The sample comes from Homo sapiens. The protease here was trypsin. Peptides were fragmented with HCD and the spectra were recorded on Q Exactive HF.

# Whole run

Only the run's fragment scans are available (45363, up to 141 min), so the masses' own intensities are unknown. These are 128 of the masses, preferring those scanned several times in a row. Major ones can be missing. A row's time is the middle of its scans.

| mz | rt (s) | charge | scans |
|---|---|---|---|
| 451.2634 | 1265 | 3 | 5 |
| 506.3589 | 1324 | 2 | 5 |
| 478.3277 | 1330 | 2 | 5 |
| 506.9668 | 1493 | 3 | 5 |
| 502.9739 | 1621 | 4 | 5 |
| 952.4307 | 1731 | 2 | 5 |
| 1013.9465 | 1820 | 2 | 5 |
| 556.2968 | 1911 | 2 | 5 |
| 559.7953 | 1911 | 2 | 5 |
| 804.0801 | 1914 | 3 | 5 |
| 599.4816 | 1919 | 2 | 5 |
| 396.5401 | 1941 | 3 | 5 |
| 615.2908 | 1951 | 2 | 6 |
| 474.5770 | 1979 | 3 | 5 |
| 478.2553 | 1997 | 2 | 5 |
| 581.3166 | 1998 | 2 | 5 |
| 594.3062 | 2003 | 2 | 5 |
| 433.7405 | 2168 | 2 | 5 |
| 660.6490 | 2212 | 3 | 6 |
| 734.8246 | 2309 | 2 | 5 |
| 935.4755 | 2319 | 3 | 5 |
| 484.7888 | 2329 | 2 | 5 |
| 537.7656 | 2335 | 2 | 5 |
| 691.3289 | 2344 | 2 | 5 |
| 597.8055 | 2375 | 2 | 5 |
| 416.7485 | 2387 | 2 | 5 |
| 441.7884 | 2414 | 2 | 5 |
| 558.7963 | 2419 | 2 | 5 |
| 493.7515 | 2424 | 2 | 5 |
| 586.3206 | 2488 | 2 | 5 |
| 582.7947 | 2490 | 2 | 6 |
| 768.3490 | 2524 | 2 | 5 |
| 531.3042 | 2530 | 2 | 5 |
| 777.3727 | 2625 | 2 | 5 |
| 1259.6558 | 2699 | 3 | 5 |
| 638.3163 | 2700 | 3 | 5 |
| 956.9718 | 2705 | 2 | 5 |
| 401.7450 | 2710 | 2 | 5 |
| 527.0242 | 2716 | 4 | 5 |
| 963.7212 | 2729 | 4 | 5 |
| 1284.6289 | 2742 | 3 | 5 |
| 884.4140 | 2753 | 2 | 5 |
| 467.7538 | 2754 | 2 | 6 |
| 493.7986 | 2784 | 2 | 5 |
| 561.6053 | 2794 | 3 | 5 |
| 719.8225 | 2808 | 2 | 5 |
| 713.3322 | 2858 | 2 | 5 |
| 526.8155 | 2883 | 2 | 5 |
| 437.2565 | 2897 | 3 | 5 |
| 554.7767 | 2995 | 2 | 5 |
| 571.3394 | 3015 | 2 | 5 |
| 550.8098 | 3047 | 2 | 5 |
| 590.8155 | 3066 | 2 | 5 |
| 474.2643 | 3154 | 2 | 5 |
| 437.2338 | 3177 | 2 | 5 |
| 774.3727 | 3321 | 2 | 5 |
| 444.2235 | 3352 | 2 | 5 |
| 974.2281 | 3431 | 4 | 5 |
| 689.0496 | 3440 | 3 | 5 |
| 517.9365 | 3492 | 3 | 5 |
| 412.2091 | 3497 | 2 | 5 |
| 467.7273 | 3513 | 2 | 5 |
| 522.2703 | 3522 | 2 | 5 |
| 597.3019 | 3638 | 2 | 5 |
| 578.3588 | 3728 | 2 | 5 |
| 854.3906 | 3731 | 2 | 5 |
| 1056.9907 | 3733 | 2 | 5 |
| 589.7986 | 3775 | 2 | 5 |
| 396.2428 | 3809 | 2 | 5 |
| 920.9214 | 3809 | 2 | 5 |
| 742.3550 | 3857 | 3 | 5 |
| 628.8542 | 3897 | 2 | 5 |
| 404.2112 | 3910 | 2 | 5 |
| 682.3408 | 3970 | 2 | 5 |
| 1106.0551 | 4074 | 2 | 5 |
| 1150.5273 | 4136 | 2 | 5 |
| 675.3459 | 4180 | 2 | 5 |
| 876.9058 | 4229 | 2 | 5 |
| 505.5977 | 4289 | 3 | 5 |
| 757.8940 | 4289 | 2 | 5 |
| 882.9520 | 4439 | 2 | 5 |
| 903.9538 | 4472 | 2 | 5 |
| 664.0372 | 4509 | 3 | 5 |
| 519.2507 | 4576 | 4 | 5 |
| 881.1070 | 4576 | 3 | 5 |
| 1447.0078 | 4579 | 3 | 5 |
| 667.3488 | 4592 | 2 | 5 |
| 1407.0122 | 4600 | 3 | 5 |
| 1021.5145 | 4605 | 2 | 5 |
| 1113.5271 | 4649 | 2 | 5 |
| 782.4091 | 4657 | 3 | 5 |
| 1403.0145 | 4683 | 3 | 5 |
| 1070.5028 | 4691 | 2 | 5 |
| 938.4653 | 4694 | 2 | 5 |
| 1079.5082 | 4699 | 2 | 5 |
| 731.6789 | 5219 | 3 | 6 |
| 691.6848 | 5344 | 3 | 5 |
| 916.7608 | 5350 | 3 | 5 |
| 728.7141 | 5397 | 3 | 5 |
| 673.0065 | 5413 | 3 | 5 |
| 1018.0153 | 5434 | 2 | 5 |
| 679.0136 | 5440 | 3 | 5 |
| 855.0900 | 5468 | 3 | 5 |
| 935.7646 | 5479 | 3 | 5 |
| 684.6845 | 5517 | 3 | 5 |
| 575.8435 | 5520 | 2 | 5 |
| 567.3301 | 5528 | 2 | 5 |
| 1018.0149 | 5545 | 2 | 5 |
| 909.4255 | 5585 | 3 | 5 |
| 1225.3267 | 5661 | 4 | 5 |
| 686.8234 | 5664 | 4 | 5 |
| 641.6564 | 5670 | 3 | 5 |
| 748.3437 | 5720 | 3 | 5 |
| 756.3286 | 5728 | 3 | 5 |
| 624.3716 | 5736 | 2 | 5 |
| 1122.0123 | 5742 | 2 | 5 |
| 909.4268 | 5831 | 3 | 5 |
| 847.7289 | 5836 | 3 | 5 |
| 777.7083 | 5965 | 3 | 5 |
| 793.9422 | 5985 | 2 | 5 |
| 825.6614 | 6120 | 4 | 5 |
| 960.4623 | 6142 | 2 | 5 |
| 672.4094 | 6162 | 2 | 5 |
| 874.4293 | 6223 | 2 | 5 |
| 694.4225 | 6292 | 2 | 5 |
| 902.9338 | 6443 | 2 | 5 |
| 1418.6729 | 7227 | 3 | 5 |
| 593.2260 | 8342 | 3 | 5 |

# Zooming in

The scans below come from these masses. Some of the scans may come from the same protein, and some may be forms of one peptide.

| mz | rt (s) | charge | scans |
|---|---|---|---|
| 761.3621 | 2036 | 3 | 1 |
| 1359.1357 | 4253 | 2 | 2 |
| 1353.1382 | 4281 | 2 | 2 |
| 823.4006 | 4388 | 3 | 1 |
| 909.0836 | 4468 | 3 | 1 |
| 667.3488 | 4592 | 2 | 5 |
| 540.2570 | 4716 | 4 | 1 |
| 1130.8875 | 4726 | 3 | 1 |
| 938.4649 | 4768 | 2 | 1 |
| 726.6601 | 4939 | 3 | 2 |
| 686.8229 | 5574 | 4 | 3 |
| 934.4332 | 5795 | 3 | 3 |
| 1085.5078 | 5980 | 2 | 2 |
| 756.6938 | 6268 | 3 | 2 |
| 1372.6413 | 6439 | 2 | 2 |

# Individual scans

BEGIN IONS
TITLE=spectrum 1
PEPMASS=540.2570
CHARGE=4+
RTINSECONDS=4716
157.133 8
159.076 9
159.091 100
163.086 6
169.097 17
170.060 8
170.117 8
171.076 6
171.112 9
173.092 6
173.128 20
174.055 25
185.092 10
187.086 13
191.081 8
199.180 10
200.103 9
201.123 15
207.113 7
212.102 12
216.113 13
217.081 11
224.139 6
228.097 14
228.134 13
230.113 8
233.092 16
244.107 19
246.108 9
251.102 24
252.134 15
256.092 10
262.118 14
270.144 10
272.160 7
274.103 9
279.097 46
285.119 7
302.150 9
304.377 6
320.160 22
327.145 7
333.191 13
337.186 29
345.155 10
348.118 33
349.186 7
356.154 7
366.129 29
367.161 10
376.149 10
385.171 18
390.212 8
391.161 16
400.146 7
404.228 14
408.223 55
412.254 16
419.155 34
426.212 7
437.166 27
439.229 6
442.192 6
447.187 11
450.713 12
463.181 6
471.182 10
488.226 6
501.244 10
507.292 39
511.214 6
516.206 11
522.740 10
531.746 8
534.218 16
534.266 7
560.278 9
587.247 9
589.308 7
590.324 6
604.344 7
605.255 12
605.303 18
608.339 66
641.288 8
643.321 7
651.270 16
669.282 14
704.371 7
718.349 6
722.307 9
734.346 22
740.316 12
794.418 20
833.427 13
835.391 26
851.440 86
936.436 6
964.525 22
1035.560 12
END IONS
Ranking:
* YDSAPATDGSGTALGWTVAW[+3.9949]K (confidence 0.90)
Protein: Streptavidin (P22629, Streptomyces avidinii), a common contaminant
Fragment matches: 159.076 internal SA, 159.091 imm W, 169.097 y2++, 171.112 internal LG, 173.092 internal AT, 173.128 internal TV-CO, 201.123 internal TV, 212.102 internal GTA-H2O, 216.113 internal GW-CO, 217.081 internal TD, 228.097 internal SGT-H2O, 230.113 internal GTA, 244.107 internal GW, 246.108 internal SGT, 251.102 a2, 252.134 internal PAT-H2O, 256.092 internal DSA-H2O, 262.118 internal AW[+3.9949], 270.144 internal PAT, 272.160 internal TVA, 274.103 internal DSA, 279.097 b2, 320.160 y2-NH3, 327.145 internal GWT-H2O, 337.186 y2, 345.155 internal GWT, 348.118 b3-H2O, 366.129 b3, 385.171 internal PATD, 390.212 y3-H2O, 408.223 y3, 419.155 b4-H2O, 437.166 b4, 442.192 internal PATDG, 507.292 y4, 516.206 b5-H2O, 534.218 b5, 587.247 b6-H2O, 590.324 y5-H2O, 605.255 b6, 608.339 y5, 718.349 y14-NH3++, 794.418 y6, 833.427 y7-H2O, 851.440 y7, 964.525 y8, 1035.560 y9

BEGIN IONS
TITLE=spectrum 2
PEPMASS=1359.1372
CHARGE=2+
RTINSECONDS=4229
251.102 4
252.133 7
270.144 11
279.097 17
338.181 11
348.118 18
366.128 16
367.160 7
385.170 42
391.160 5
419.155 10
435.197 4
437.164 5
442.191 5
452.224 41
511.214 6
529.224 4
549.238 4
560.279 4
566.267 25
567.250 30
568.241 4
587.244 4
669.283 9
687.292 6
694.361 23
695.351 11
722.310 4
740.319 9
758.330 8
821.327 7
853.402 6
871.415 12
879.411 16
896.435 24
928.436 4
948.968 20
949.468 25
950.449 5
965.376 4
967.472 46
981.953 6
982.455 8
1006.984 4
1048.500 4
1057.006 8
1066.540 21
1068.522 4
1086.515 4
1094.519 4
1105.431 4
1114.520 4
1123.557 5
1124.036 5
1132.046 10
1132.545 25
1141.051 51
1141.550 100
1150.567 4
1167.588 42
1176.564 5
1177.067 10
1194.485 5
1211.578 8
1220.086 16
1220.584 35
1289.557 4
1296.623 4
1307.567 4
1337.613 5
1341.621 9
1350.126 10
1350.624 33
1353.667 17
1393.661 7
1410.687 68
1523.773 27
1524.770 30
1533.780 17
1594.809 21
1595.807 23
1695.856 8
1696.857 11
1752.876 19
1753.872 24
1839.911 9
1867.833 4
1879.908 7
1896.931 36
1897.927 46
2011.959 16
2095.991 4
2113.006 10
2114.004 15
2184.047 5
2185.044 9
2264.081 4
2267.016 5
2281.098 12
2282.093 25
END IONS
Compared with scan 1, the neutral mass is about 559.26 Da heavier. The peaks in common include that scan's b2, b3 and b4. Moved by the same mass: that scan's y2 to 896.435 (y6 here), y3 to 967.472 (y7 here), y4 to 1066.540 (y8 here), y5 to 1167.588 (y9 here), y6 to 1353.667 (y10 here).
Ranking:
* YDSAPATDGSGTALGWTVAW[+15.9949]KNNYR (confidence 0.90)
Protein: Streptavidin (P22629, Streptomyces avidinii), a common contaminant
Fragment matches: 251.102 a2, 252.133 internal PAT-H2O, 270.144 internal PAT, 279.097 b2, 338.181 y2, 348.118 b3-H2O, 366.128 b3, 385.170 internal PATD, 419.155 b4-H2O, 435.197 y3-NH3, 437.164 b4, 442.191 internal PATDG, 452.224 y3, 529.224 internal PATDGS, 549.238 y4-NH3, 566.267 y4, 587.244 b6-H2O, 694.361 y5, 821.327 b8, 879.411 y6-NH3, 896.435 y6, 948.968 y17++, 949.468 y17++ M+1, 950.449 y7-NH3, 965.376 b10, 967.472 y7, 1048.500 y19-NH3++, 1057.006 y19++, 1066.540 y8, 1105.431 b12-H2O, 1132.046 y21-H2O++, 1132.545 y21-NH3++, 1141.051 y21++, 1141.550 y21++ M+1, 1150.567 y9-NH3, 1167.588 y9, 1176.564 y22++, 1177.067 y22++ M+1, 1194.485 b13, 1211.578 y23-NH3++, 1220.086 y23++, 1220.584 y23++ M+1, 1289.557 b14-H2O, 1307.567 b14, 1350.126 prec-H2O++, 1350.624 prec-NH3++, 1353.667 y10, 1393.661 y11-NH3, 1410.687 y11, 1523.773 y12, 1524.770 y12 M+1, 1594.809 y13, 1595.807 y13 M+1, 1695.856 y14, 1696.857 y14 M+1, 1752.876 y15, 1753.872 y15 M+1, 1839.911 y16, 1879.908 y17-NH3, 1896.931 y17, 1897.927 y17 M+1, 2011.959 y18, 2095.991 y19-NH3, 2113.006 y19, 2114.004 y19 M+1, 2184.047 y20, 2185.044 y20 M+1, 2264.081 y21-NH3, 2281.098 y21, 2282.093 y21 M+1

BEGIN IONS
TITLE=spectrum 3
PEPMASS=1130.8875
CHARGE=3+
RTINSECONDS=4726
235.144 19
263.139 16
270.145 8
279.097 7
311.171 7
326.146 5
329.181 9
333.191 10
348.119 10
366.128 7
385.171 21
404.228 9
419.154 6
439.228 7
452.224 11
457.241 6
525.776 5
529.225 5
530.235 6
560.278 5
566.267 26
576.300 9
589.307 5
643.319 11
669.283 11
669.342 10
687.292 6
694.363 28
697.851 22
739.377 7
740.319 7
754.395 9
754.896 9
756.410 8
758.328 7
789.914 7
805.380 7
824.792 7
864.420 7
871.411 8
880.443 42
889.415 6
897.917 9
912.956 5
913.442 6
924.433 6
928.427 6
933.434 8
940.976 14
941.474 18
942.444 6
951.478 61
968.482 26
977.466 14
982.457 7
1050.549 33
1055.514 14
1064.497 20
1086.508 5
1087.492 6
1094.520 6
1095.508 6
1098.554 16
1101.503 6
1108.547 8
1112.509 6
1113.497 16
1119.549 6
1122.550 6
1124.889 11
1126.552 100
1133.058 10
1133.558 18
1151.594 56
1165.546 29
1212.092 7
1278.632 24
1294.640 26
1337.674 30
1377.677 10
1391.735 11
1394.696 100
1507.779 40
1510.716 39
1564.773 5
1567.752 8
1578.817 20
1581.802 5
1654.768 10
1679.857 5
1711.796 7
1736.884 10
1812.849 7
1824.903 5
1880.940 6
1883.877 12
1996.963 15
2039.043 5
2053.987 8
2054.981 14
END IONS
Relative to scan 2, the neutral mass is about 673.38 Da heavier. Recurring here: that scan's y3, y4 and y5.
Ranking:
* YVLTGRYDSAPATDGSGTALGWTVAWKNNYR (confidence 0.99)
Protein: Streptavidin (P22629, Streptomyces avidinii), a common contaminant
Fragment matches: 235.144 a2, 263.139 b2, 270.145 internal PAT, 279.097 internal YD, 348.119 internal YDS-H2O, 366.128 internal YDS, 385.171 internal PATD, 452.224 y3, 525.776 y8++, 529.225 internal PATDGS, 566.267 y4, 576.300 y9++, 669.342 y10++, 694.363 y5, 697.851 y11++, 754.395 y12++, 754.896 y12++ M+1, 789.914 y13++, 880.443 y6, 897.917 b18-H2O++, 933.434 b19-H2O++, 940.976 y17++, 941.474 y17++ M+1, 942.444 b19++, 951.478 y7, 968.482 b8, 1050.549 y8, 1055.514 b9, 1098.554 a10, 1108.547 b10-H2O, 1124.889 prec-H2O+++, 1126.552 b10, 1133.058 y21++, 1133.558 y21++ M+1, 1151.594 y9, 1212.092 y23++, 1294.640 b12, 1337.674 y10, 1377.677 b13-H2O, 1394.696 y11, 1507.779 y12, 1510.716 b14, 1564.773 y29++, 1567.752 b15, 1578.817 y13, 1654.768 b16, 1679.857 y14, 1711.796 b17, 1736.884 y15, 1812.849 b18, 1880.940 y17, 1883.877 b19, 1996.963 b20, 2053.987 b21, 2054.981 b21 M+1

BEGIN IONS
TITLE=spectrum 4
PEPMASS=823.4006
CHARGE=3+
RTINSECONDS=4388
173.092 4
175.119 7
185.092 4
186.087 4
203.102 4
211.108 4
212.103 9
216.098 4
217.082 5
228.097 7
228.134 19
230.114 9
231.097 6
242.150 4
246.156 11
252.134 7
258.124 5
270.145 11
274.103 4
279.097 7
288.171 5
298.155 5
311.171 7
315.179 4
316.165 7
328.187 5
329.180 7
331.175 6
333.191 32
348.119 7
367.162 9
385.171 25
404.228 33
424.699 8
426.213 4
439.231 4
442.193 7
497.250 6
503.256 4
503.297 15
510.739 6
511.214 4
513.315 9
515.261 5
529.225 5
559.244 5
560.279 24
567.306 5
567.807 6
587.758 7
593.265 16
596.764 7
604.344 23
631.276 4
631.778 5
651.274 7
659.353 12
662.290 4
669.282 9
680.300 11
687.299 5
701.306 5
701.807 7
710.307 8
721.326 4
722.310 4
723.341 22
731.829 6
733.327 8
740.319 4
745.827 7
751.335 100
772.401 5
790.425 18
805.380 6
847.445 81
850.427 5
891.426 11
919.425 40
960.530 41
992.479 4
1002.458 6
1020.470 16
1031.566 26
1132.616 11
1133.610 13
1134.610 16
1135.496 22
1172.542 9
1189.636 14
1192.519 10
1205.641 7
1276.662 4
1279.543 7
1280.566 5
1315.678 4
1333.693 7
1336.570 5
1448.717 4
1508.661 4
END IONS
Ranking:
* TGRYDSAPATDGSGTALGWTVAWK (confidence 0.99)
Protein: Streptavidin (P22629, Streptomyces avidinii), a common contaminant
Fragment matches: 173.092 internal AT, 212.103 internal GTA-H2O, 217.082 internal TD, 230.114 internal GTA, 242.150 internal ALG, 252.134 internal PAT-H2O, 258.124 internal AW, 270.145 internal PAT, 274.103 internal DSA, 279.097 internal YD, 298.155 b3-NH3, 315.179 b3, 316.165 y2-NH3, 333.191 y2, 367.162 b7-H2O++, 385.171 internal PATD, 404.228 y3, 424.699 b8++, 442.193 internal PATDG, 503.297 y4, 510.739 b10++, 529.225 internal PATDGS, 559.244 b11-H2O++, 587.758 b12-H2O++, 593.265 b5, 596.764 b12++, 604.344 y5, 631.276 b13-H2O++, 631.778 b13-H2O++ M+1, 662.290 b6-H2O, 680.300 b6, 710.307 b15-H2O++, 723.341 a7, 733.327 b7-H2O, 745.827 b16-H2O++, 751.335 b7, 790.425 y6, 847.445 y7, 850.427 y17-H2O++, 891.426 a9, 919.425 b9, 960.530 y8, 992.479 a10, 1002.458 b10-H2O, 1020.470 b10, 1031.566 y9, 1132.616 y10, 1133.610 y10 M+1, 1134.610 y10 M+2, 1135.496 b11, 1189.636 y11, 1192.519 b12, 1276.662 y12, 1279.543 b13, 1315.678 y13-H2O, 1333.693 y13, 1336.570 b14, 1448.717 y14, 1508.661 b16

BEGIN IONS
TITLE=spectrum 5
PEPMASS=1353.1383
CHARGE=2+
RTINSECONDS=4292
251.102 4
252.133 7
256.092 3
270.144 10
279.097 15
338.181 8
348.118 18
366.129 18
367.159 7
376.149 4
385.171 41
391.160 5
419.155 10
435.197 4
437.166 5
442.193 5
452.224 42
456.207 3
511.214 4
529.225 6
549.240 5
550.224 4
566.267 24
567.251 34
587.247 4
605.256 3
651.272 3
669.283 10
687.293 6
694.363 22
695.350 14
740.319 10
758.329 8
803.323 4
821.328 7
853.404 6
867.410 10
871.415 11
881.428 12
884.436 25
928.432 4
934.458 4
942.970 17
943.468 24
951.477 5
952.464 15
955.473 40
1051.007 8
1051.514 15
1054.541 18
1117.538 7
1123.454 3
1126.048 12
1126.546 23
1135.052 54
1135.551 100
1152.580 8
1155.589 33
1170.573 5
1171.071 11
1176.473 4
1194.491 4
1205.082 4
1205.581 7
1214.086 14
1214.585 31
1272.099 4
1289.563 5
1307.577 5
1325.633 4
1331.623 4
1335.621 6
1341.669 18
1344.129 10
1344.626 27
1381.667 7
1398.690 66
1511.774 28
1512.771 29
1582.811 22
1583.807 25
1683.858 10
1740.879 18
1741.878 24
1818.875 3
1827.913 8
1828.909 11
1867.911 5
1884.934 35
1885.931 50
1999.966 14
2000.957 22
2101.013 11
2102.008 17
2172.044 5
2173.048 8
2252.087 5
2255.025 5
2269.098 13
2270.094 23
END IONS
Compared with scan 1, the neutral mass is about 547.26 Da heavier. Shared peaks include that scan's b2, b3, b4 and b6. Moved by the same mass: that scan's y2 to 884.436 (y6 here), y3 to 955.473 (y7 here), y4 to 1054.541 (y8 here), y5 to 1155.589 (y9 here), y6 to 1341.669 (y10 here).
Ranking:
* YDSAPATDGSGTALGWTVAW[+3.9949]KNNYR (confidence 0.90)
Protein: Streptavidin (P22629, Streptomyces avidinii), a common contaminant
Fragment matches: 251.102 a2, 252.133 internal PAT-H2O, 270.144 internal PAT, 279.097 b2, 338.181 y2, 348.118 b3-H2O, 366.129 b3, 385.171 internal PATD, 419.155 b4-H2O, 435.197 y3-NH3, 437.166 b4, 442.193 internal PATDG, 452.224 y3, 529.225 internal PATDGS, 549.240 y4-NH3, 566.267 y4, 587.247 b6-H2O, 605.256 b6, 694.363 y5, 803.323 b8-H2O, 821.328 b8, 867.410 y6-NH3, 884.436 y6, 934.458 y17-NH3++, 942.970 y17++, 943.468 y17++ M+1, 955.473 y7, 1051.007 y19++, 1051.514 y19++ M+1, 1054.541 y8, 1123.454 b12, 1126.048 y21-H2O++, 1126.546 y21-NH3++, 1135.052 y21++, 1135.551 y21++ M+1, 1155.589 y9, 1170.573 y22++, 1171.071 y22++ M+1, 1176.473 b13-H2O, 1194.491 b13, 1205.082 y23-H2O++, 1205.581 y23-NH3++, 1214.086 y23++, 1214.585 y23++ M+1, 1289.563 b14-H2O, 1307.577 b14, 1341.669 y10, 1344.129 prec-H2O++, 1344.626 prec-NH3++, 1381.667 y11-NH3, 1398.690 y11, 1511.774 y12, 1512.771 y12 M+1, 1582.811 y13, 1583.807 y13 M+1, 1683.858 y14, 1740.879 y15, 1741.878 y15 M+1, 1827.913 y16, 1828.909 y16 M+1, 1867.911 y17-NH3, 1884.934 y17, 1885.931 y17 M+1, 1999.966 y18, 2000.957 y18 M+1, 2101.013 y19, 2102.008 y19 M+1, 2172.044 y20, 2173.048 y20 M+1, 2252.087 y21-NH3, 2269.098 y21, 2270.094 y21 M+1

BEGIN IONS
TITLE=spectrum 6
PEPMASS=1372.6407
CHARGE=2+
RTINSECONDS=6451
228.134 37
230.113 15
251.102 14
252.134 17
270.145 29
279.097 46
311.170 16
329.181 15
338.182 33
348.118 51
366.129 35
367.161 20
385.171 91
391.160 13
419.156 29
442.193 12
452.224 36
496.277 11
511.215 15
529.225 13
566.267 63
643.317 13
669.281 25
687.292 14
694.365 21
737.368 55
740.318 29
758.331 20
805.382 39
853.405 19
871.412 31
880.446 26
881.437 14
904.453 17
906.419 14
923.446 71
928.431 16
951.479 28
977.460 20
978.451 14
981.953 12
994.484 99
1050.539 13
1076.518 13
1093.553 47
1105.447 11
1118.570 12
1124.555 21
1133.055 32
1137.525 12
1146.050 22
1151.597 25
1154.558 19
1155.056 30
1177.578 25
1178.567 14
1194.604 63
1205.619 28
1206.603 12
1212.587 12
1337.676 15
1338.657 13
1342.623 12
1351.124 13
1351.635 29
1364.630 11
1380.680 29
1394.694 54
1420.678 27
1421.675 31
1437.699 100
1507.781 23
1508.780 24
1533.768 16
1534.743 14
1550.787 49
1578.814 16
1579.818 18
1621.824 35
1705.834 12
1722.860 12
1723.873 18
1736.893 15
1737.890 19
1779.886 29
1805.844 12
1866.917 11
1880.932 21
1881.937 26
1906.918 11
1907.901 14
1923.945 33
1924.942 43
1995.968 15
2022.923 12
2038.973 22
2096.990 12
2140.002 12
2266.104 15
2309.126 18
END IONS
Relative to scan 2, the neutral mass is about 27.01 Da heavier. The peaks in common include that scan's b2, b3, y2, y3 and y4. Moved by the same mass: that scan's y6 to 923.446, y7 to 994.484, y8 to 1093.553, y9 to 1194.604, y10 to 1380.680.
Ranking:
* YDSAPATDGSGTALGWTVAWK[+43.0058]NNYR (confidence 0.90)
Protein: Streptavidin (P22629, Streptomyces avidinii), a common contaminant
Fragment matches: 230.113 internal GTA, 251.102 a2, 252.134 internal PAT-H2O, 270.145 internal PAT, 279.097 b2, 338.182 y2, 348.118 b3-H2O, 366.129 b3, 385.171 internal PATD, 419.156 b4-H2O, 442.193 internal PATDG, 452.224 y3, 529.225 internal PATDGS, 566.267 y4, 737.368 y5, 881.437 y15-H2O++, 906.419 y6-NH3, 923.446 y6, 977.460 y7-NH3, 994.484 y7, 1076.518 y8-NH3, 1093.553 y8, 1105.447 b12-H2O, 1146.050 y21-NH3++, 1154.558 y21++, 1155.056 y21++ M+1, 1177.578 y9-NH3, 1194.604 y9, 1380.680 y10, 1420.678 y11-NH3, 1421.675 y11-NH3 M+1, 1437.699 y11, 1533.768 y12-NH3, 1550.787 y12, 1621.824 y13, 1705.834 y14-NH3, 1722.860 y14, 1723.873 y14 M+1, 1779.886 y15, 1866.917 y16, 1906.918 y17-NH3, 1923.945 y17, 1924.942 y17 M+1, 2038.973 y18, 2140.002 y19

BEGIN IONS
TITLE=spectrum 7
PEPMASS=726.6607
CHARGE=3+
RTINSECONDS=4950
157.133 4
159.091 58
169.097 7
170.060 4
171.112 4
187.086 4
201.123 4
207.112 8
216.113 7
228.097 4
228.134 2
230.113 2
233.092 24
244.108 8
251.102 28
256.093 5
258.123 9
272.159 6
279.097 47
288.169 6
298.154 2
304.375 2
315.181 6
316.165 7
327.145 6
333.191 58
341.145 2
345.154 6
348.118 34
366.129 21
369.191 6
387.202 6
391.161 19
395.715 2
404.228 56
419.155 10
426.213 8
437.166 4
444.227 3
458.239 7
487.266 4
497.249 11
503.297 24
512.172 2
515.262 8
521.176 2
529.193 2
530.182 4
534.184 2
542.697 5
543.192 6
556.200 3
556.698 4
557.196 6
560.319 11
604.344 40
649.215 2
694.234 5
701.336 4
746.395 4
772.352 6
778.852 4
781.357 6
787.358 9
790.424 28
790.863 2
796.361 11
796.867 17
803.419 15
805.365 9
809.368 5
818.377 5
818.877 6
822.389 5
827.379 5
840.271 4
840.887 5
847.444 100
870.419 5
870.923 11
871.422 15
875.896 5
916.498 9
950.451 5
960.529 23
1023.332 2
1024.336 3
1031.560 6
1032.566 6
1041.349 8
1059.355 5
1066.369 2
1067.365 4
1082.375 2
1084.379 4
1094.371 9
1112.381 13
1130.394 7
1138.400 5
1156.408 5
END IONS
Relative to scan 1, the neutral mass is about 19.96 Da heavier. The peaks in common include that scan's b2, b3 and b4.
Ranking:
* YDSAPATDGSGTALGWTVAWK, carrying an aluminium ion in place of three protons (+23.958 Da) at an undetermined site (confidence 0.90)
Protein: Streptavidin (P22629, Streptomyces avidinii), a common contaminant
Fragment matches: 159.091 imm W, 169.097 internal AP, 171.112 internal LG, 201.123 internal TV, 216.113 internal GW-CO, 230.113 internal GTA, 244.108 internal GW, 251.102 a2, 258.123 internal AW, 272.159 internal TVA, 279.097 b2, 315.181 y2-H2O, 316.165 y2-NH3, 327.145 internal GWT-H2O, 333.191 y2, 345.154 internal GWT, 348.118 b3-H2O, 366.129 b3, 387.202 y3-NH3, 395.715 y6++, 404.228 y3, 419.155 b4-H2O, 437.166 b4, 444.227 internal GWTV, 458.239 internal LGWT, 503.297 y4, 604.344 y5, 778.852 y15-NH3++, 787.358 y15++, 790.424 y6, 847.444 y7, 950.451 y19++, 960.529 y8, 1031.560 y9, 1032.566 y9 M+1

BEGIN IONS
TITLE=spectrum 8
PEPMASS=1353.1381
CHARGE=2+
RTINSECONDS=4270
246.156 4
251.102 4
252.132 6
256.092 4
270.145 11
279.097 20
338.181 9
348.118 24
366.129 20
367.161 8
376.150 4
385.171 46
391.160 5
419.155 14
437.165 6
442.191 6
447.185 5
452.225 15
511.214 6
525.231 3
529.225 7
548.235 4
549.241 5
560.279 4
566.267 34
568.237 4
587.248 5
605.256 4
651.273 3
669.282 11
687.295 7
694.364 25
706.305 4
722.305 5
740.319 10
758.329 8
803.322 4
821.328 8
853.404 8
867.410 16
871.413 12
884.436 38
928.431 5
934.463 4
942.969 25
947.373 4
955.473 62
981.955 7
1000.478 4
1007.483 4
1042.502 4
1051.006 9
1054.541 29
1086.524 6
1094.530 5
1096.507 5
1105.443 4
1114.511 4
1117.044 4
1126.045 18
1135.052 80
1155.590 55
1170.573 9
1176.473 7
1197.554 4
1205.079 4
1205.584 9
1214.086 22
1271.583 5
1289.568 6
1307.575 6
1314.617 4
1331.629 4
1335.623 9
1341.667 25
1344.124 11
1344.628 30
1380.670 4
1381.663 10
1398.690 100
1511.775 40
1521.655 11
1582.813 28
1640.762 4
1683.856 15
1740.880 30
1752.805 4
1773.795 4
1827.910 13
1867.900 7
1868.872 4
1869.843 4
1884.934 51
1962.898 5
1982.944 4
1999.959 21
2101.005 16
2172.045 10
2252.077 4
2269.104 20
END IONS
Same precursor as scan 5 and at about the same time. Recurring here: scan 5's y18, y19, y19++, y20, y21, y21++, y22++ and y23++.
Ranking:
* YDSAPATDGSGTALGWTVAW[+3.9949]KNNYR (confidence 0.90)
Protein: Streptavidin (P22629, Streptomyces avidinii), a common contaminant
Fragment matches: 251.102 a2, 252.132 internal PAT-H2O, 270.145 internal PAT, 279.097 b2, 338.181 y2, 348.118 b3-H2O, 366.129 b3, 385.171 internal PATD, 419.155 b4-H2O, 437.165 b4, 442.191 internal PATDG, 452.225 y3, 529.225 internal PATDGS, 549.241 y4-NH3, 566.267 y4, 587.248 b6-H2O, 605.256 b6, 694.364 y5, 706.305 b7, 803.322 b8-H2O, 821.328 b8, 867.410 y6-NH3, 884.436 y6, 934.463 y17-NH3++, 942.969 y17++, 947.373 b10-H2O, 955.473 y7, 1000.478 y18++, 1042.502 y19-NH3++, 1051.006 y19++, 1054.541 y8, 1086.524 y20++, 1105.443 b12-H2O, 1126.045 y21-H2O++, 1135.052 y21++, 1155.590 y9, 1170.573 y22++, 1176.473 b13-H2O, 1205.079 y23-H2O++, 1205.584 y23-H2O++ M+1, 1214.086 y23++, 1289.568 b14-H2O, 1307.575 b14, 1341.667 y10, 1344.124 prec-H2O++, 1344.628 prec-NH3++, 1380.670 y11-H2O, 1381.663 y11-NH3, 1398.690 y11, 1511.775 y12, 1582.813 y13, 1683.856 y14, 1740.880 y15, 1827.910 y16, 1867.900 y17-NH3, 1884.934 y17, 1982.944 y18-NH3, 1999.959 y18, 2101.005 y19, 2172.045 y20, 2252.077 y21-NH3, 2269.104 y21

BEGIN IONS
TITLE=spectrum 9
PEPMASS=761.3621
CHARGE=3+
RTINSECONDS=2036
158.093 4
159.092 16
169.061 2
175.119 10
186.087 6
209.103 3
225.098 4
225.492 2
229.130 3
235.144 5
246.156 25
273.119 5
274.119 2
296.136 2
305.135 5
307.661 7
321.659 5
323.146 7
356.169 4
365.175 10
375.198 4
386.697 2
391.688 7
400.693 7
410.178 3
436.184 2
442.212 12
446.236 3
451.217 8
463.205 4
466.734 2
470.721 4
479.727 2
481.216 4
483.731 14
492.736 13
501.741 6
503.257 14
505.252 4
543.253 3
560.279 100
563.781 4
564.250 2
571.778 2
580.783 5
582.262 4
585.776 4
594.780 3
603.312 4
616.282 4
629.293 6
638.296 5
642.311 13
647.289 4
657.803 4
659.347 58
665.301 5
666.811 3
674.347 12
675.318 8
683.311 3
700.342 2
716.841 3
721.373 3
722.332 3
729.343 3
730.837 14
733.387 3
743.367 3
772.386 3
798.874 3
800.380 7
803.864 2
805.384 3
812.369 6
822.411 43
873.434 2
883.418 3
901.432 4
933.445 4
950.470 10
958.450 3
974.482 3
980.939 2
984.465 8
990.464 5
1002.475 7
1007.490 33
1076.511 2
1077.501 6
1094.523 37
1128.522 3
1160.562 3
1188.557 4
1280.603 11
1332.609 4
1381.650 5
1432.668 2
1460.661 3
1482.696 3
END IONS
Ranking:
* YRNAHSATTWSGQYVGGAEAR (confidence 0.99)
Protein: Streptavidin (P22629, Streptomyces avidinii), a common contaminant
Fragment matches: 158.093 y1-NH3, 159.092 imm W, 175.119 y1, 186.087 internal NA, 209.103 internal AH, 225.098 internal HS, 229.130 y2-NH3, 246.156 y2, 273.119 internal SGQ, 274.119 internal WS, 296.136 internal AHS, 321.659 b5++, 323.146 internal NAH, 356.169 b6-H2O++, 365.175 b6++, 375.198 y3, 391.688 b7-H2O++, 400.693 b7++, 410.178 internal NAHS, 436.184 internal SGQY, 442.212 b8-H2O++, 446.236 y4, 451.217 b8++, 466.734 y9-H2O++, 492.736 b9-H2O++, 501.741 b9++, 503.257 y5, 505.252 b4, 543.253 y6-NH3, 560.279 y6, 585.776 b10-H2O++, 594.780 b10++, 629.293 b11-H2O++, 638.296 b11++, 642.311 b5, 657.803 b12-H2O++, 659.347 y7, 666.811 b12++, 729.343 b6, 730.837 b13++, 772.386 a7, 800.380 b7, 805.384 y8-NH3, 812.369 b14++, 822.411 y8, 873.434 a8, 883.418 b8-H2O, 901.432 b8, 933.445 y9-NH3, 950.470 y9, 974.482 a9, 984.465 b9-H2O, 990.464 y10-NH3, 1002.475 b9, 1007.490 y10, 1076.511 y11-H2O, 1077.501 y11-NH3, 1094.523 y11, 1160.562 a10, 1188.557 b10, 1280.603 y12, 1332.609 b12, 1381.650 y13, 1432.668 a13, 1460.661 b13, 1482.696 y14

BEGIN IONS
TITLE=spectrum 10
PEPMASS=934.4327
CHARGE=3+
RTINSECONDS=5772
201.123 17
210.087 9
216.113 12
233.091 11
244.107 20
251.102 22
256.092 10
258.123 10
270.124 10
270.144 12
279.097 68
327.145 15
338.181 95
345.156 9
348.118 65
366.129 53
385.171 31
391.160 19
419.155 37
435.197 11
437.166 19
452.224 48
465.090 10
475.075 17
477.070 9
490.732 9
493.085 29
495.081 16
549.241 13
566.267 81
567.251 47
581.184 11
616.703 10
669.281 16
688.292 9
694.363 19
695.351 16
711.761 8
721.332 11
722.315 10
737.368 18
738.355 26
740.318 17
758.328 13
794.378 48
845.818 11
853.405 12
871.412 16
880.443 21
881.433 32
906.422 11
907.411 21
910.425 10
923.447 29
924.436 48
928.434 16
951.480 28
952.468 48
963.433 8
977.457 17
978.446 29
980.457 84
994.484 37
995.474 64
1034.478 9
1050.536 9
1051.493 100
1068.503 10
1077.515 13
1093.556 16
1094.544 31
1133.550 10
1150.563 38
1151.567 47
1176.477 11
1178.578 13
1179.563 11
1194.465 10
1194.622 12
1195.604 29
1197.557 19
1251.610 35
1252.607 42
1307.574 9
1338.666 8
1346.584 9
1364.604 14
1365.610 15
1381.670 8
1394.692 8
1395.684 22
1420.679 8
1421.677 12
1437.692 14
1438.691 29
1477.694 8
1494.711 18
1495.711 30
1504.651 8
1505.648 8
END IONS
Relative to scan 6, the neutral mass is about 57.01 Da heavier. The peaks in common include that scan's b2, b3, y2, y3 and y4. Moved by the same mass: that scan's y5 to 794.378, y6 to 980.457, y7 to 1051.493, y8 to 1150.563, y9 to 1251.610.
Ranking:
* YDSAPATDGSGTALGWTVAWK[+100.0160]NNYR (confidence 0.90)
Protein: Streptavidin (P22629, Streptomyces avidinii), a common contaminant
Fragment matches: 201.123 internal TV, 216.113 internal GW-CO, 244.107 internal GW, 251.102 a2, 258.123 internal AW, 270.144 internal PAT, 279.097 b2, 327.145 internal GWT-H2O, 338.181 y2, 345.156 internal GWT, 348.118 b3-H2O, 366.129 b3, 385.171 internal PATD, 419.155 b4-H2O, 435.197 y3-NH3, 437.166 b4, 452.224 y3, 490.732 y6++, 549.241 y4-NH3, 566.267 y4, 688.292 b7-H2O, 794.378 y5, 881.433 y14-H2O++, 928.434 prec-H2O+++, 963.433 y6-NH3, 980.457 y6, 1051.493 y7, 1150.563 y8, 1151.567 y8 M+1, 1176.477 b13-H2O, 1251.610 y9, 1252.607 y9 M+1, 1307.574 b14, 1346.584 b15-H2O, 1364.604 b15, 1365.610 b15 M+1, 1437.692 y10, 1477.694 y11-NH3, 1494.711 y11, 1495.711 y11 M+1

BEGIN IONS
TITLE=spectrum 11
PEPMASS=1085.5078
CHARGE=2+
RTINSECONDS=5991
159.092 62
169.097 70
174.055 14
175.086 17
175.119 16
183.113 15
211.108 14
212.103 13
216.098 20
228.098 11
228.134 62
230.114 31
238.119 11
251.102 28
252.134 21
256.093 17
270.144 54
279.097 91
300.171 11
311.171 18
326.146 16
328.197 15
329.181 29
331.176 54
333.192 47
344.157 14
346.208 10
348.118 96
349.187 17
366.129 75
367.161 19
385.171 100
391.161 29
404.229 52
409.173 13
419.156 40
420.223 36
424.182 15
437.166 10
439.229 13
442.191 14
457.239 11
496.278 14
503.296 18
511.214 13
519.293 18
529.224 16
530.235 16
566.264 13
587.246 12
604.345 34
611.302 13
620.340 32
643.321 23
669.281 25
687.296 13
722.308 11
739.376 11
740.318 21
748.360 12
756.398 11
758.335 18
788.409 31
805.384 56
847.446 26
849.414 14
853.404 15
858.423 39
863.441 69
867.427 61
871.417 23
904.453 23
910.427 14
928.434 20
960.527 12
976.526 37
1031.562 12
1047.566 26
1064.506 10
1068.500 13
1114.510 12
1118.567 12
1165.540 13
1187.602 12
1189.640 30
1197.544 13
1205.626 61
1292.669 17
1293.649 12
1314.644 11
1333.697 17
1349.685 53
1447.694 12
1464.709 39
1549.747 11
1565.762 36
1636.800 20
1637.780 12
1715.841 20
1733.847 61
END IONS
Ranking:
* YDSAPATDGSGTALGWTVAW[+15.9949]K (confidence 0.35)
* YDSAPATDGSGTALGW[+15.9949]TVAWK (confidence 0.35)
* none of these (confidence 0.30)
The doubt is over which residue is modified.
Protein: Streptavidin (P22629, Streptomyces avidinii), a common contaminant, if the peptide is right
Fragment matches for the leading candidate: 159.092 imm W, 169.097 internal AP, 212.103 internal GTA-H2O, 230.114 internal GTA, 251.102 a2, 252.134 internal PAT-H2O, 270.144 internal PAT, 279.097 b2, 331.176 y2-H2O, 348.118 b3-H2O, 349.187 y2, 366.129 b3, 385.171 internal PATD, 409.173 a4, 419.156 b4-H2O, 420.223 y3, 437.166 b4, 442.191 internal PATDG, 519.293 y4, 529.224 internal PATDGS, 587.246 b6-H2O, 620.340 y5, 788.409 y6-H2O, 858.423 y17-H2O++, 863.441 y7, 867.427 y17++, 976.526 y8, 1047.566 y9, 1205.626 y11, 1292.669 y12, 1349.685 y13, 1447.694 y14-NH3, 1464.709 y14, 1565.762 y15, 1636.800 y16, 1715.841 y17-H2O, 1733.847 y17

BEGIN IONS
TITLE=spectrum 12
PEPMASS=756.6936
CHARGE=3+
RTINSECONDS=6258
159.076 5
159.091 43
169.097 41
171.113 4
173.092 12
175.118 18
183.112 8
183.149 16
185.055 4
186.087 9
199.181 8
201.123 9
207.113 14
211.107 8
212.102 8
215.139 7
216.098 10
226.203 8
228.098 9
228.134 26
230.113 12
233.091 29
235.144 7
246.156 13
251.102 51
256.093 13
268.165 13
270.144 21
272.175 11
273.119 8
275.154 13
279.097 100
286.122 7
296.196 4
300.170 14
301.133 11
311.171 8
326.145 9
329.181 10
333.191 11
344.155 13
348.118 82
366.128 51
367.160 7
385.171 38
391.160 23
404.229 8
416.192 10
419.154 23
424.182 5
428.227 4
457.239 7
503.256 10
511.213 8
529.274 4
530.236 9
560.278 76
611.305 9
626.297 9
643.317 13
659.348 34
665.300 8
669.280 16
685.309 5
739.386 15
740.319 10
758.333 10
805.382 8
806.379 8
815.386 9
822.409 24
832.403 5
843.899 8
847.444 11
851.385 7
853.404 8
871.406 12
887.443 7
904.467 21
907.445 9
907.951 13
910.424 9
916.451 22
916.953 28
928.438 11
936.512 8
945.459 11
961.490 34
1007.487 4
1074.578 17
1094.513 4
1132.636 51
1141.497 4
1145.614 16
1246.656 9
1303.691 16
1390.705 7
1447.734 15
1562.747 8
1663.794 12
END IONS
Relative to scan 7, the neutral mass is about 90.10 Da heavier. The peaks in common include scan 7's b2 and b3. Moved by the same mass, divided by the ion's charge: scan 7's y15++ to 832.403 (y16++ here).
Ranking:
* YDSAPATDGSGTALGWTVAWKN (confidence 0.99)
Protein: Streptavidin (P22629, Streptomyces avidinii), a common contaminant
Fragment matches: 159.091 imm W, 212.102 internal GTA-H2O, 230.113 internal GTA, 251.102 a2, 270.144 internal PAT, 279.097 b2, 348.118 b3-H2O, 366.128 b3, 385.171 internal PATD, 419.154 b4-H2O, 428.227 internal ALGW, 529.274 y9-NH3++, 832.403 y16++, 887.443 y7-NH3, 904.467 y7, 907.445 y18-H2O++, 907.951 y18-NH3++, 916.451 y18++, 916.953 y18++ M+1, 961.490 y8, 1074.578 y9, 1145.614 y10, 1246.656 y11, 1303.691 y12, 1390.705 y13, 1447.734 y14, 1562.747 y15, 1663.794 y16

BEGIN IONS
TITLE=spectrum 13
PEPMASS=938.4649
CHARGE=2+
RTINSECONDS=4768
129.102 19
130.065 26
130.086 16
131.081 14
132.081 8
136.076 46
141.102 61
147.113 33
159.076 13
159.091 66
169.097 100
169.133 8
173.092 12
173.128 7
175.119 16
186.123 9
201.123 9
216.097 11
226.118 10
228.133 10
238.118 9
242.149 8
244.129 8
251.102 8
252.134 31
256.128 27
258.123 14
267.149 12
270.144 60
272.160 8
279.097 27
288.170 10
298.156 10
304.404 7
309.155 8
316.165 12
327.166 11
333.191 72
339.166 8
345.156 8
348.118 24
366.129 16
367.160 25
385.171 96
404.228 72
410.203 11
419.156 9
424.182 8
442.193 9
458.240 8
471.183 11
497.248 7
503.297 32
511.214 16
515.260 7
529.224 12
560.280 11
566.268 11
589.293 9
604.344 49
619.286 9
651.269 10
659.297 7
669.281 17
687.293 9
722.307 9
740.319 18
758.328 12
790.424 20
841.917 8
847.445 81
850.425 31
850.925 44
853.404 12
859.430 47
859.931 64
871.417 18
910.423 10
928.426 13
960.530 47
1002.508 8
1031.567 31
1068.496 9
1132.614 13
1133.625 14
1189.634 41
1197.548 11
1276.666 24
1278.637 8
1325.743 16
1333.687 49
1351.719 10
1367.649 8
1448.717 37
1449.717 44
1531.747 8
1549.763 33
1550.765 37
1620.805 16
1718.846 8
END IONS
Relative to scan 4, this peptide measures about 592.26 Da lighter. Recurring here: that scan's y7, y8, y9, y10, y11, y12, y13 and y14. Shifted by that mass: scan 4's b7 to 159.076 (b2 here), b9 to 327.166 (b4 here), b13 to 687.293 (b8 here).
Ranking:
* SAPATDGSGTALGWTVAWK (confidence 0.99)
Protein: Streptavidin (P22629, Streptomyces avidinii), a common contaminant
Fragment matches: 129.102 y1-H2O, 130.086 y1-NH3, 131.081 a2, 141.102 internal AP-CO, 147.113 y1, 159.076 b2, 159.091 imm W, 169.097 internal AP, 173.092 internal AT, 173.128 internal TV-CO, 201.123 internal TV, 228.133 a3, 238.118 b3-H2O, 242.149 internal ALG, 252.134 internal PAT-H2O, 256.128 b3, 258.123 internal AW, 270.144 internal PAT, 272.160 internal TVA, 309.155 b4-H2O, 316.165 y2-NH3, 327.166 b4, 333.191 y2, 345.156 internal GWT, 385.171 internal PATD, 404.228 y3, 410.203 b5-H2O, 442.193 internal PATDG, 458.240 internal LGWT, 503.297 y4, 529.224 internal PATDGS, 604.344 y5, 659.297 a8, 669.281 b8-H2O, 687.293 b8, 790.424 y6, 847.445 y7, 850.425 y17-H2O++, 850.925 y17-H2O++ M+1, 859.430 y17++, 859.931 y17++ M+1, 960.530 y8, 1031.567 y9, 1068.496 b13-H2O, 1132.614 y10, 1133.625 y10 M+1, 1189.634 y11, 1276.666 y12, 1333.687 y13, 1448.717 y14, 1449.717 y14 M+1, 1531.747 y15-H2O, 1549.763 y15, 1550.765 y15 M+1, 1620.805 y16

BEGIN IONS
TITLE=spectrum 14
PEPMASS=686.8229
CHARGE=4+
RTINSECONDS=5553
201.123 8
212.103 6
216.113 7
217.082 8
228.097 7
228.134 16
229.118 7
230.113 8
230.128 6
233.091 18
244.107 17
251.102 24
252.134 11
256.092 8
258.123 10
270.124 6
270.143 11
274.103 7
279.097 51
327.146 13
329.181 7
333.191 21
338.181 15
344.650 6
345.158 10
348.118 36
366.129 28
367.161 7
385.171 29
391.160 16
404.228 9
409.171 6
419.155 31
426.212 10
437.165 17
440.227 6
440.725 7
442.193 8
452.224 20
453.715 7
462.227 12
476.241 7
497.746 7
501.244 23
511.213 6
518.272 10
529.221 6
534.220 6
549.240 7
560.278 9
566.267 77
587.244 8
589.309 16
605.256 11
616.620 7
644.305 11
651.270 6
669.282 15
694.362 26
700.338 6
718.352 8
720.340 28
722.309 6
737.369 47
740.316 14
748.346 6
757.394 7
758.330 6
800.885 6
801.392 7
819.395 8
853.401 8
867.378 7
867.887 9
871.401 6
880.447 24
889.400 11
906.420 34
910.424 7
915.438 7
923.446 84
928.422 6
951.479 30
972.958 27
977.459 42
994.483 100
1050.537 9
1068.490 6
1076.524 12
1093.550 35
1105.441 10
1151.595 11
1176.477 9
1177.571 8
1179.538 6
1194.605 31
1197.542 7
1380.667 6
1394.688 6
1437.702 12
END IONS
Same neutral mass as scan 6, at another charge, but 15 min earlier. The peaks in common include scan 6's y4, y5, y6, y7, y8, y9, y10 and y11.
Ranking:
* YDSAPATDGSGTALGWTVAWK[+43.0058]NNYR (confidence 0.90)
Protein: Streptavidin (P22629, Streptomyces avidinii), a common contaminant
Fragment matches: 201.123 internal TV, 212.103 internal GTA-H2O, 216.113 internal GW-CO, 217.082 internal TD, 230.113 internal GTA, 230.128 internal AW-CO, 244.107 internal GW, 251.102 a2, 252.134 internal PAT-H2O, 256.092 internal DSA-H2O, 258.123 internal AW, 270.143 internal PAT, 274.103 internal DSA, 279.097 b2, 327.146 internal GWT-H2O, 338.181 y2, 345.158 internal GWT, 348.118 b3-H2O, 366.129 b3, 385.171 internal PATD, 409.171 a4, 419.155 b4-H2O, 437.165 b4, 442.193 internal PATDG, 452.224 y3, 453.715 y6-NH3++, 462.227 y6++, 497.746 y7++, 529.221 internal PATDGS, 534.220 b5, 549.240 y4-NH3, 566.267 y4, 587.244 b6-H2O, 605.256 b6, 720.340 y5-NH3, 737.369 y5, 906.420 y6-NH3, 923.446 y6, 977.459 y7-NH3, 994.483 y7, 1076.524 y8-NH3, 1093.550 y8, 1105.441 b12-H2O, 1176.477 b13-H2O, 1177.571 y9-NH3, 1194.605 y9, 1380.667 y10, 1437.702 y11

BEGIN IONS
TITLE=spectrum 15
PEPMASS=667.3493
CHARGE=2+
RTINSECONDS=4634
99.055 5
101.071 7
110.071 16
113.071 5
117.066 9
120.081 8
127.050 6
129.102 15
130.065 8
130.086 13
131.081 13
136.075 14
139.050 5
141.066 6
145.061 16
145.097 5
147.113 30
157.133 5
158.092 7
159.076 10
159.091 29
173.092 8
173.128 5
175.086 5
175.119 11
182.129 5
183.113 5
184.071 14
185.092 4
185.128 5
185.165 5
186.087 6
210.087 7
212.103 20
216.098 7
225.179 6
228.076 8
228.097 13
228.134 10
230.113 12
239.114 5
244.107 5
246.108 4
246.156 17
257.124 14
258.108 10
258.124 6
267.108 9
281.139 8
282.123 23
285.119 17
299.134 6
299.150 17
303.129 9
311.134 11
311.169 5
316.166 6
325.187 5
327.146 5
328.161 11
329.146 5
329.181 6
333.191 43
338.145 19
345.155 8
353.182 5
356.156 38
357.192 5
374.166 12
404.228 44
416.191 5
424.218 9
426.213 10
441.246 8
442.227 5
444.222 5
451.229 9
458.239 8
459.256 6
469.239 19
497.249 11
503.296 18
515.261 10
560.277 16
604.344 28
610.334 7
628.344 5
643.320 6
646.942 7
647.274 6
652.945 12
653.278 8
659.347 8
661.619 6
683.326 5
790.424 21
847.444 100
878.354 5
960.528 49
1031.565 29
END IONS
Compared with scan 13, the neutral mass is about 542.23 Da lighter. The peaks in common include that scan's y2, y3, y4, y5, y6, y7, y8 and y9. Shifted by that mass: scan 13's b8 to 145.061 (b2 here).
Ranking:
* GSGTALGWTVAWK (confidence 0.99)
Protein: Streptavidin (P22629, Streptomyces avidinii), a common contaminant
Fragment matches: 117.066 a2, 127.050 b2-H2O, 129.102 y1-H2O, 130.086 y1-NH3, 131.081 internal GT-CO, 141.066 internal GT-H2O, 145.061 b2, 145.097 internal TA-CO, 147.113 y1, 157.133 internal AL-CO, 159.076 internal GT, 159.091 imm W, 173.092 internal TA, 184.071 b3-H2O, 185.128 internal AL, 212.103 internal GTA-H2O, 228.097 internal SGT-H2O, 230.113 internal GTA, 244.107 internal GW, 246.108 internal SGT, 258.124 internal AW, 285.119 b4-H2O, 303.129 b4, 316.166 y2-NH3, 327.146 internal GWT-H2O, 333.191 y2, 345.155 internal GWT, 356.156 b5-H2O, 357.192 internal LGW, 374.166 b5, 404.228 y3, 444.222 internal GWTV, 458.239 internal LGWT, 469.239 b6-H2O, 503.296 y4, 604.344 y5, 790.424 y6, 847.444 y7, 960.528 y8, 1031.565 y9

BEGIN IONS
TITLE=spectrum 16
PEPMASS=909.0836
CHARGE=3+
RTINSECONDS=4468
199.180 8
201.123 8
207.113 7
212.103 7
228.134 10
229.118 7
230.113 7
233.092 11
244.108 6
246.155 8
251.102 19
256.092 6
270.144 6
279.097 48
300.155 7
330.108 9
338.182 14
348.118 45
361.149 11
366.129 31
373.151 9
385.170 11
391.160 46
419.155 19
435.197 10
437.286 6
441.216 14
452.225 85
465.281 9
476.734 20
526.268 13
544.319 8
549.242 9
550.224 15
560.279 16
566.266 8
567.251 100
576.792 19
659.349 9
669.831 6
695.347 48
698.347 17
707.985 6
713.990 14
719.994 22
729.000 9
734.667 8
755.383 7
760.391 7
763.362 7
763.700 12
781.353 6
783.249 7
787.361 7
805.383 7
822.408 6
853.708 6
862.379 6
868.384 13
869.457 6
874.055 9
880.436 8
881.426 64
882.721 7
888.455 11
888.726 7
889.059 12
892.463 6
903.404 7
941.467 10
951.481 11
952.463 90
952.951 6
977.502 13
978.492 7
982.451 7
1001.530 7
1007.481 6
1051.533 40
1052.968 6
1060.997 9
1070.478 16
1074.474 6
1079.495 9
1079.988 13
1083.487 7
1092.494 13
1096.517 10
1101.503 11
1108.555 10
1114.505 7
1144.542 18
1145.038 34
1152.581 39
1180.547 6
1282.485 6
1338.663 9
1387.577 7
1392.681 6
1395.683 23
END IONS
Ranking:
* YDSAPATDGSGTALGWTVAWKNNYR with an aluminium ion in place of three protons (+23.958 Da) (unlocalised) (confidence 0.40)
* none of these (confidence 0.60)
Protein: Streptavidin (P22629, Streptomyces avidinii), a common contaminant, if the peptide is right
Fragment matches: 212.103 internal GTA-H2O, 230.113 internal GTA, 251.102 a2, 270.144 internal PAT, 279.097 b2, 338.182 y2, 348.118 b3-H2O, 366.129 b3, 419.155 b4-H2O, 435.197 y3-NH3, 452.225 y3, 549.242 y4-NH3, 566.266 y4, 880.436 y6, 903.404 prec-NH3+++, 951.481 y7, 1060.997 y19++, 1096.517 y20++, 1145.038 y21++, 1180.547 y22++

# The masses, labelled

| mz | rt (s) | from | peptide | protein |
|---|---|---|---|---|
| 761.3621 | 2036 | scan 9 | YRNAHSATTWSGQYVGGAEAR | Streptavidin (P22629) of Streptomyces avidinii, a contaminant |
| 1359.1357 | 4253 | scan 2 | YDSAPATDGSGTALGWTVAW[+15.9949]KNNYR | Streptavidin (P22629) of Streptomyces avidinii, a contaminant |
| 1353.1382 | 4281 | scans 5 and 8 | YDSAPATDGSGTALGWTVAW[+3.9949]KNNYR | Streptavidin (P22629) of Streptomyces avidinii, a contaminant |
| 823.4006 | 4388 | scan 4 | TGRYDSAPATDGSGTALGWTVAWK | Streptavidin (P22629) of Streptomyces avidinii, a contaminant |
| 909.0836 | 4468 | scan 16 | YDSAPATDGSGTALGWTVAWKNNYR + an aluminium ion in place of three protons (+23.958 Da) (site open) (only a guess) | Streptavidin (P22629) of Streptomyces avidinii, a contaminant, if the peptide is right |
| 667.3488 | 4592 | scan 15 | GSGTALGWTVAWK | Streptavidin (P22629) of Streptomyces avidinii, a contaminant |
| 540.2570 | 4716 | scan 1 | YDSAPATDGSGTALGWTVAW[+3.9949]K | Streptavidin (P22629) of Streptomyces avidinii, a contaminant |
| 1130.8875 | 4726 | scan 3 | YVLTGRYDSAPATDGSGTALGWTVAWKNNYR | Streptavidin (P22629) of Streptomyces avidinii, a contaminant |
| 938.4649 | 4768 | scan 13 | SAPATDGSGTALGWTVAWK | Streptavidin (P22629) of Streptomyces avidinii, a contaminant |
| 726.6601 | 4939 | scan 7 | YDSAPATDGSGTALGWTVAWK with an aluminium ion in place of three protons (+23.958 Da) (unlocalised) | Streptavidin (P22629) of Streptomyces avidinii, a contaminant |
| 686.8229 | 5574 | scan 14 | YDSAPATDGSGTALGWTVAWK[+43.0058]NNYR | Streptavidin (P22629) of Streptomyces avidinii, a contaminant |
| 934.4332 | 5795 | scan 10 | YDSAPATDGSGTALGWTVAWK[+100.0160]NNYR | Streptavidin (P22629) of Streptomyces avidinii, a contaminant |
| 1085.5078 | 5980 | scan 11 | YDSAPATDGSGTALGWTVAW[+15.9949]K (only a guess) | Streptavidin (P22629) of Streptomyces avidinii, a contaminant, if the peptide is right |
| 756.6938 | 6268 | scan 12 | YDSAPATDGSGTALGWTVAWKN | Streptavidin (P22629) of Streptomyces avidinii, a contaminant |
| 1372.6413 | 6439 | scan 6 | YDSAPATDGSGTALGWTVAWK[+43.0058]NNYR | Streptavidin (P22629) of Streptomyces avidinii, a contaminant |

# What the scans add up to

- Scans 1, 2, 3, 4, 5, 6, 7, 8, 9, 10, 12, 13, 14 and 15: 8 peptides of Streptavidin (P22629, Streptomyces avidinii), a common contaminant. These scans cover residues 78-127 of its 183 residues. Scans 11 and 16 may belong here too.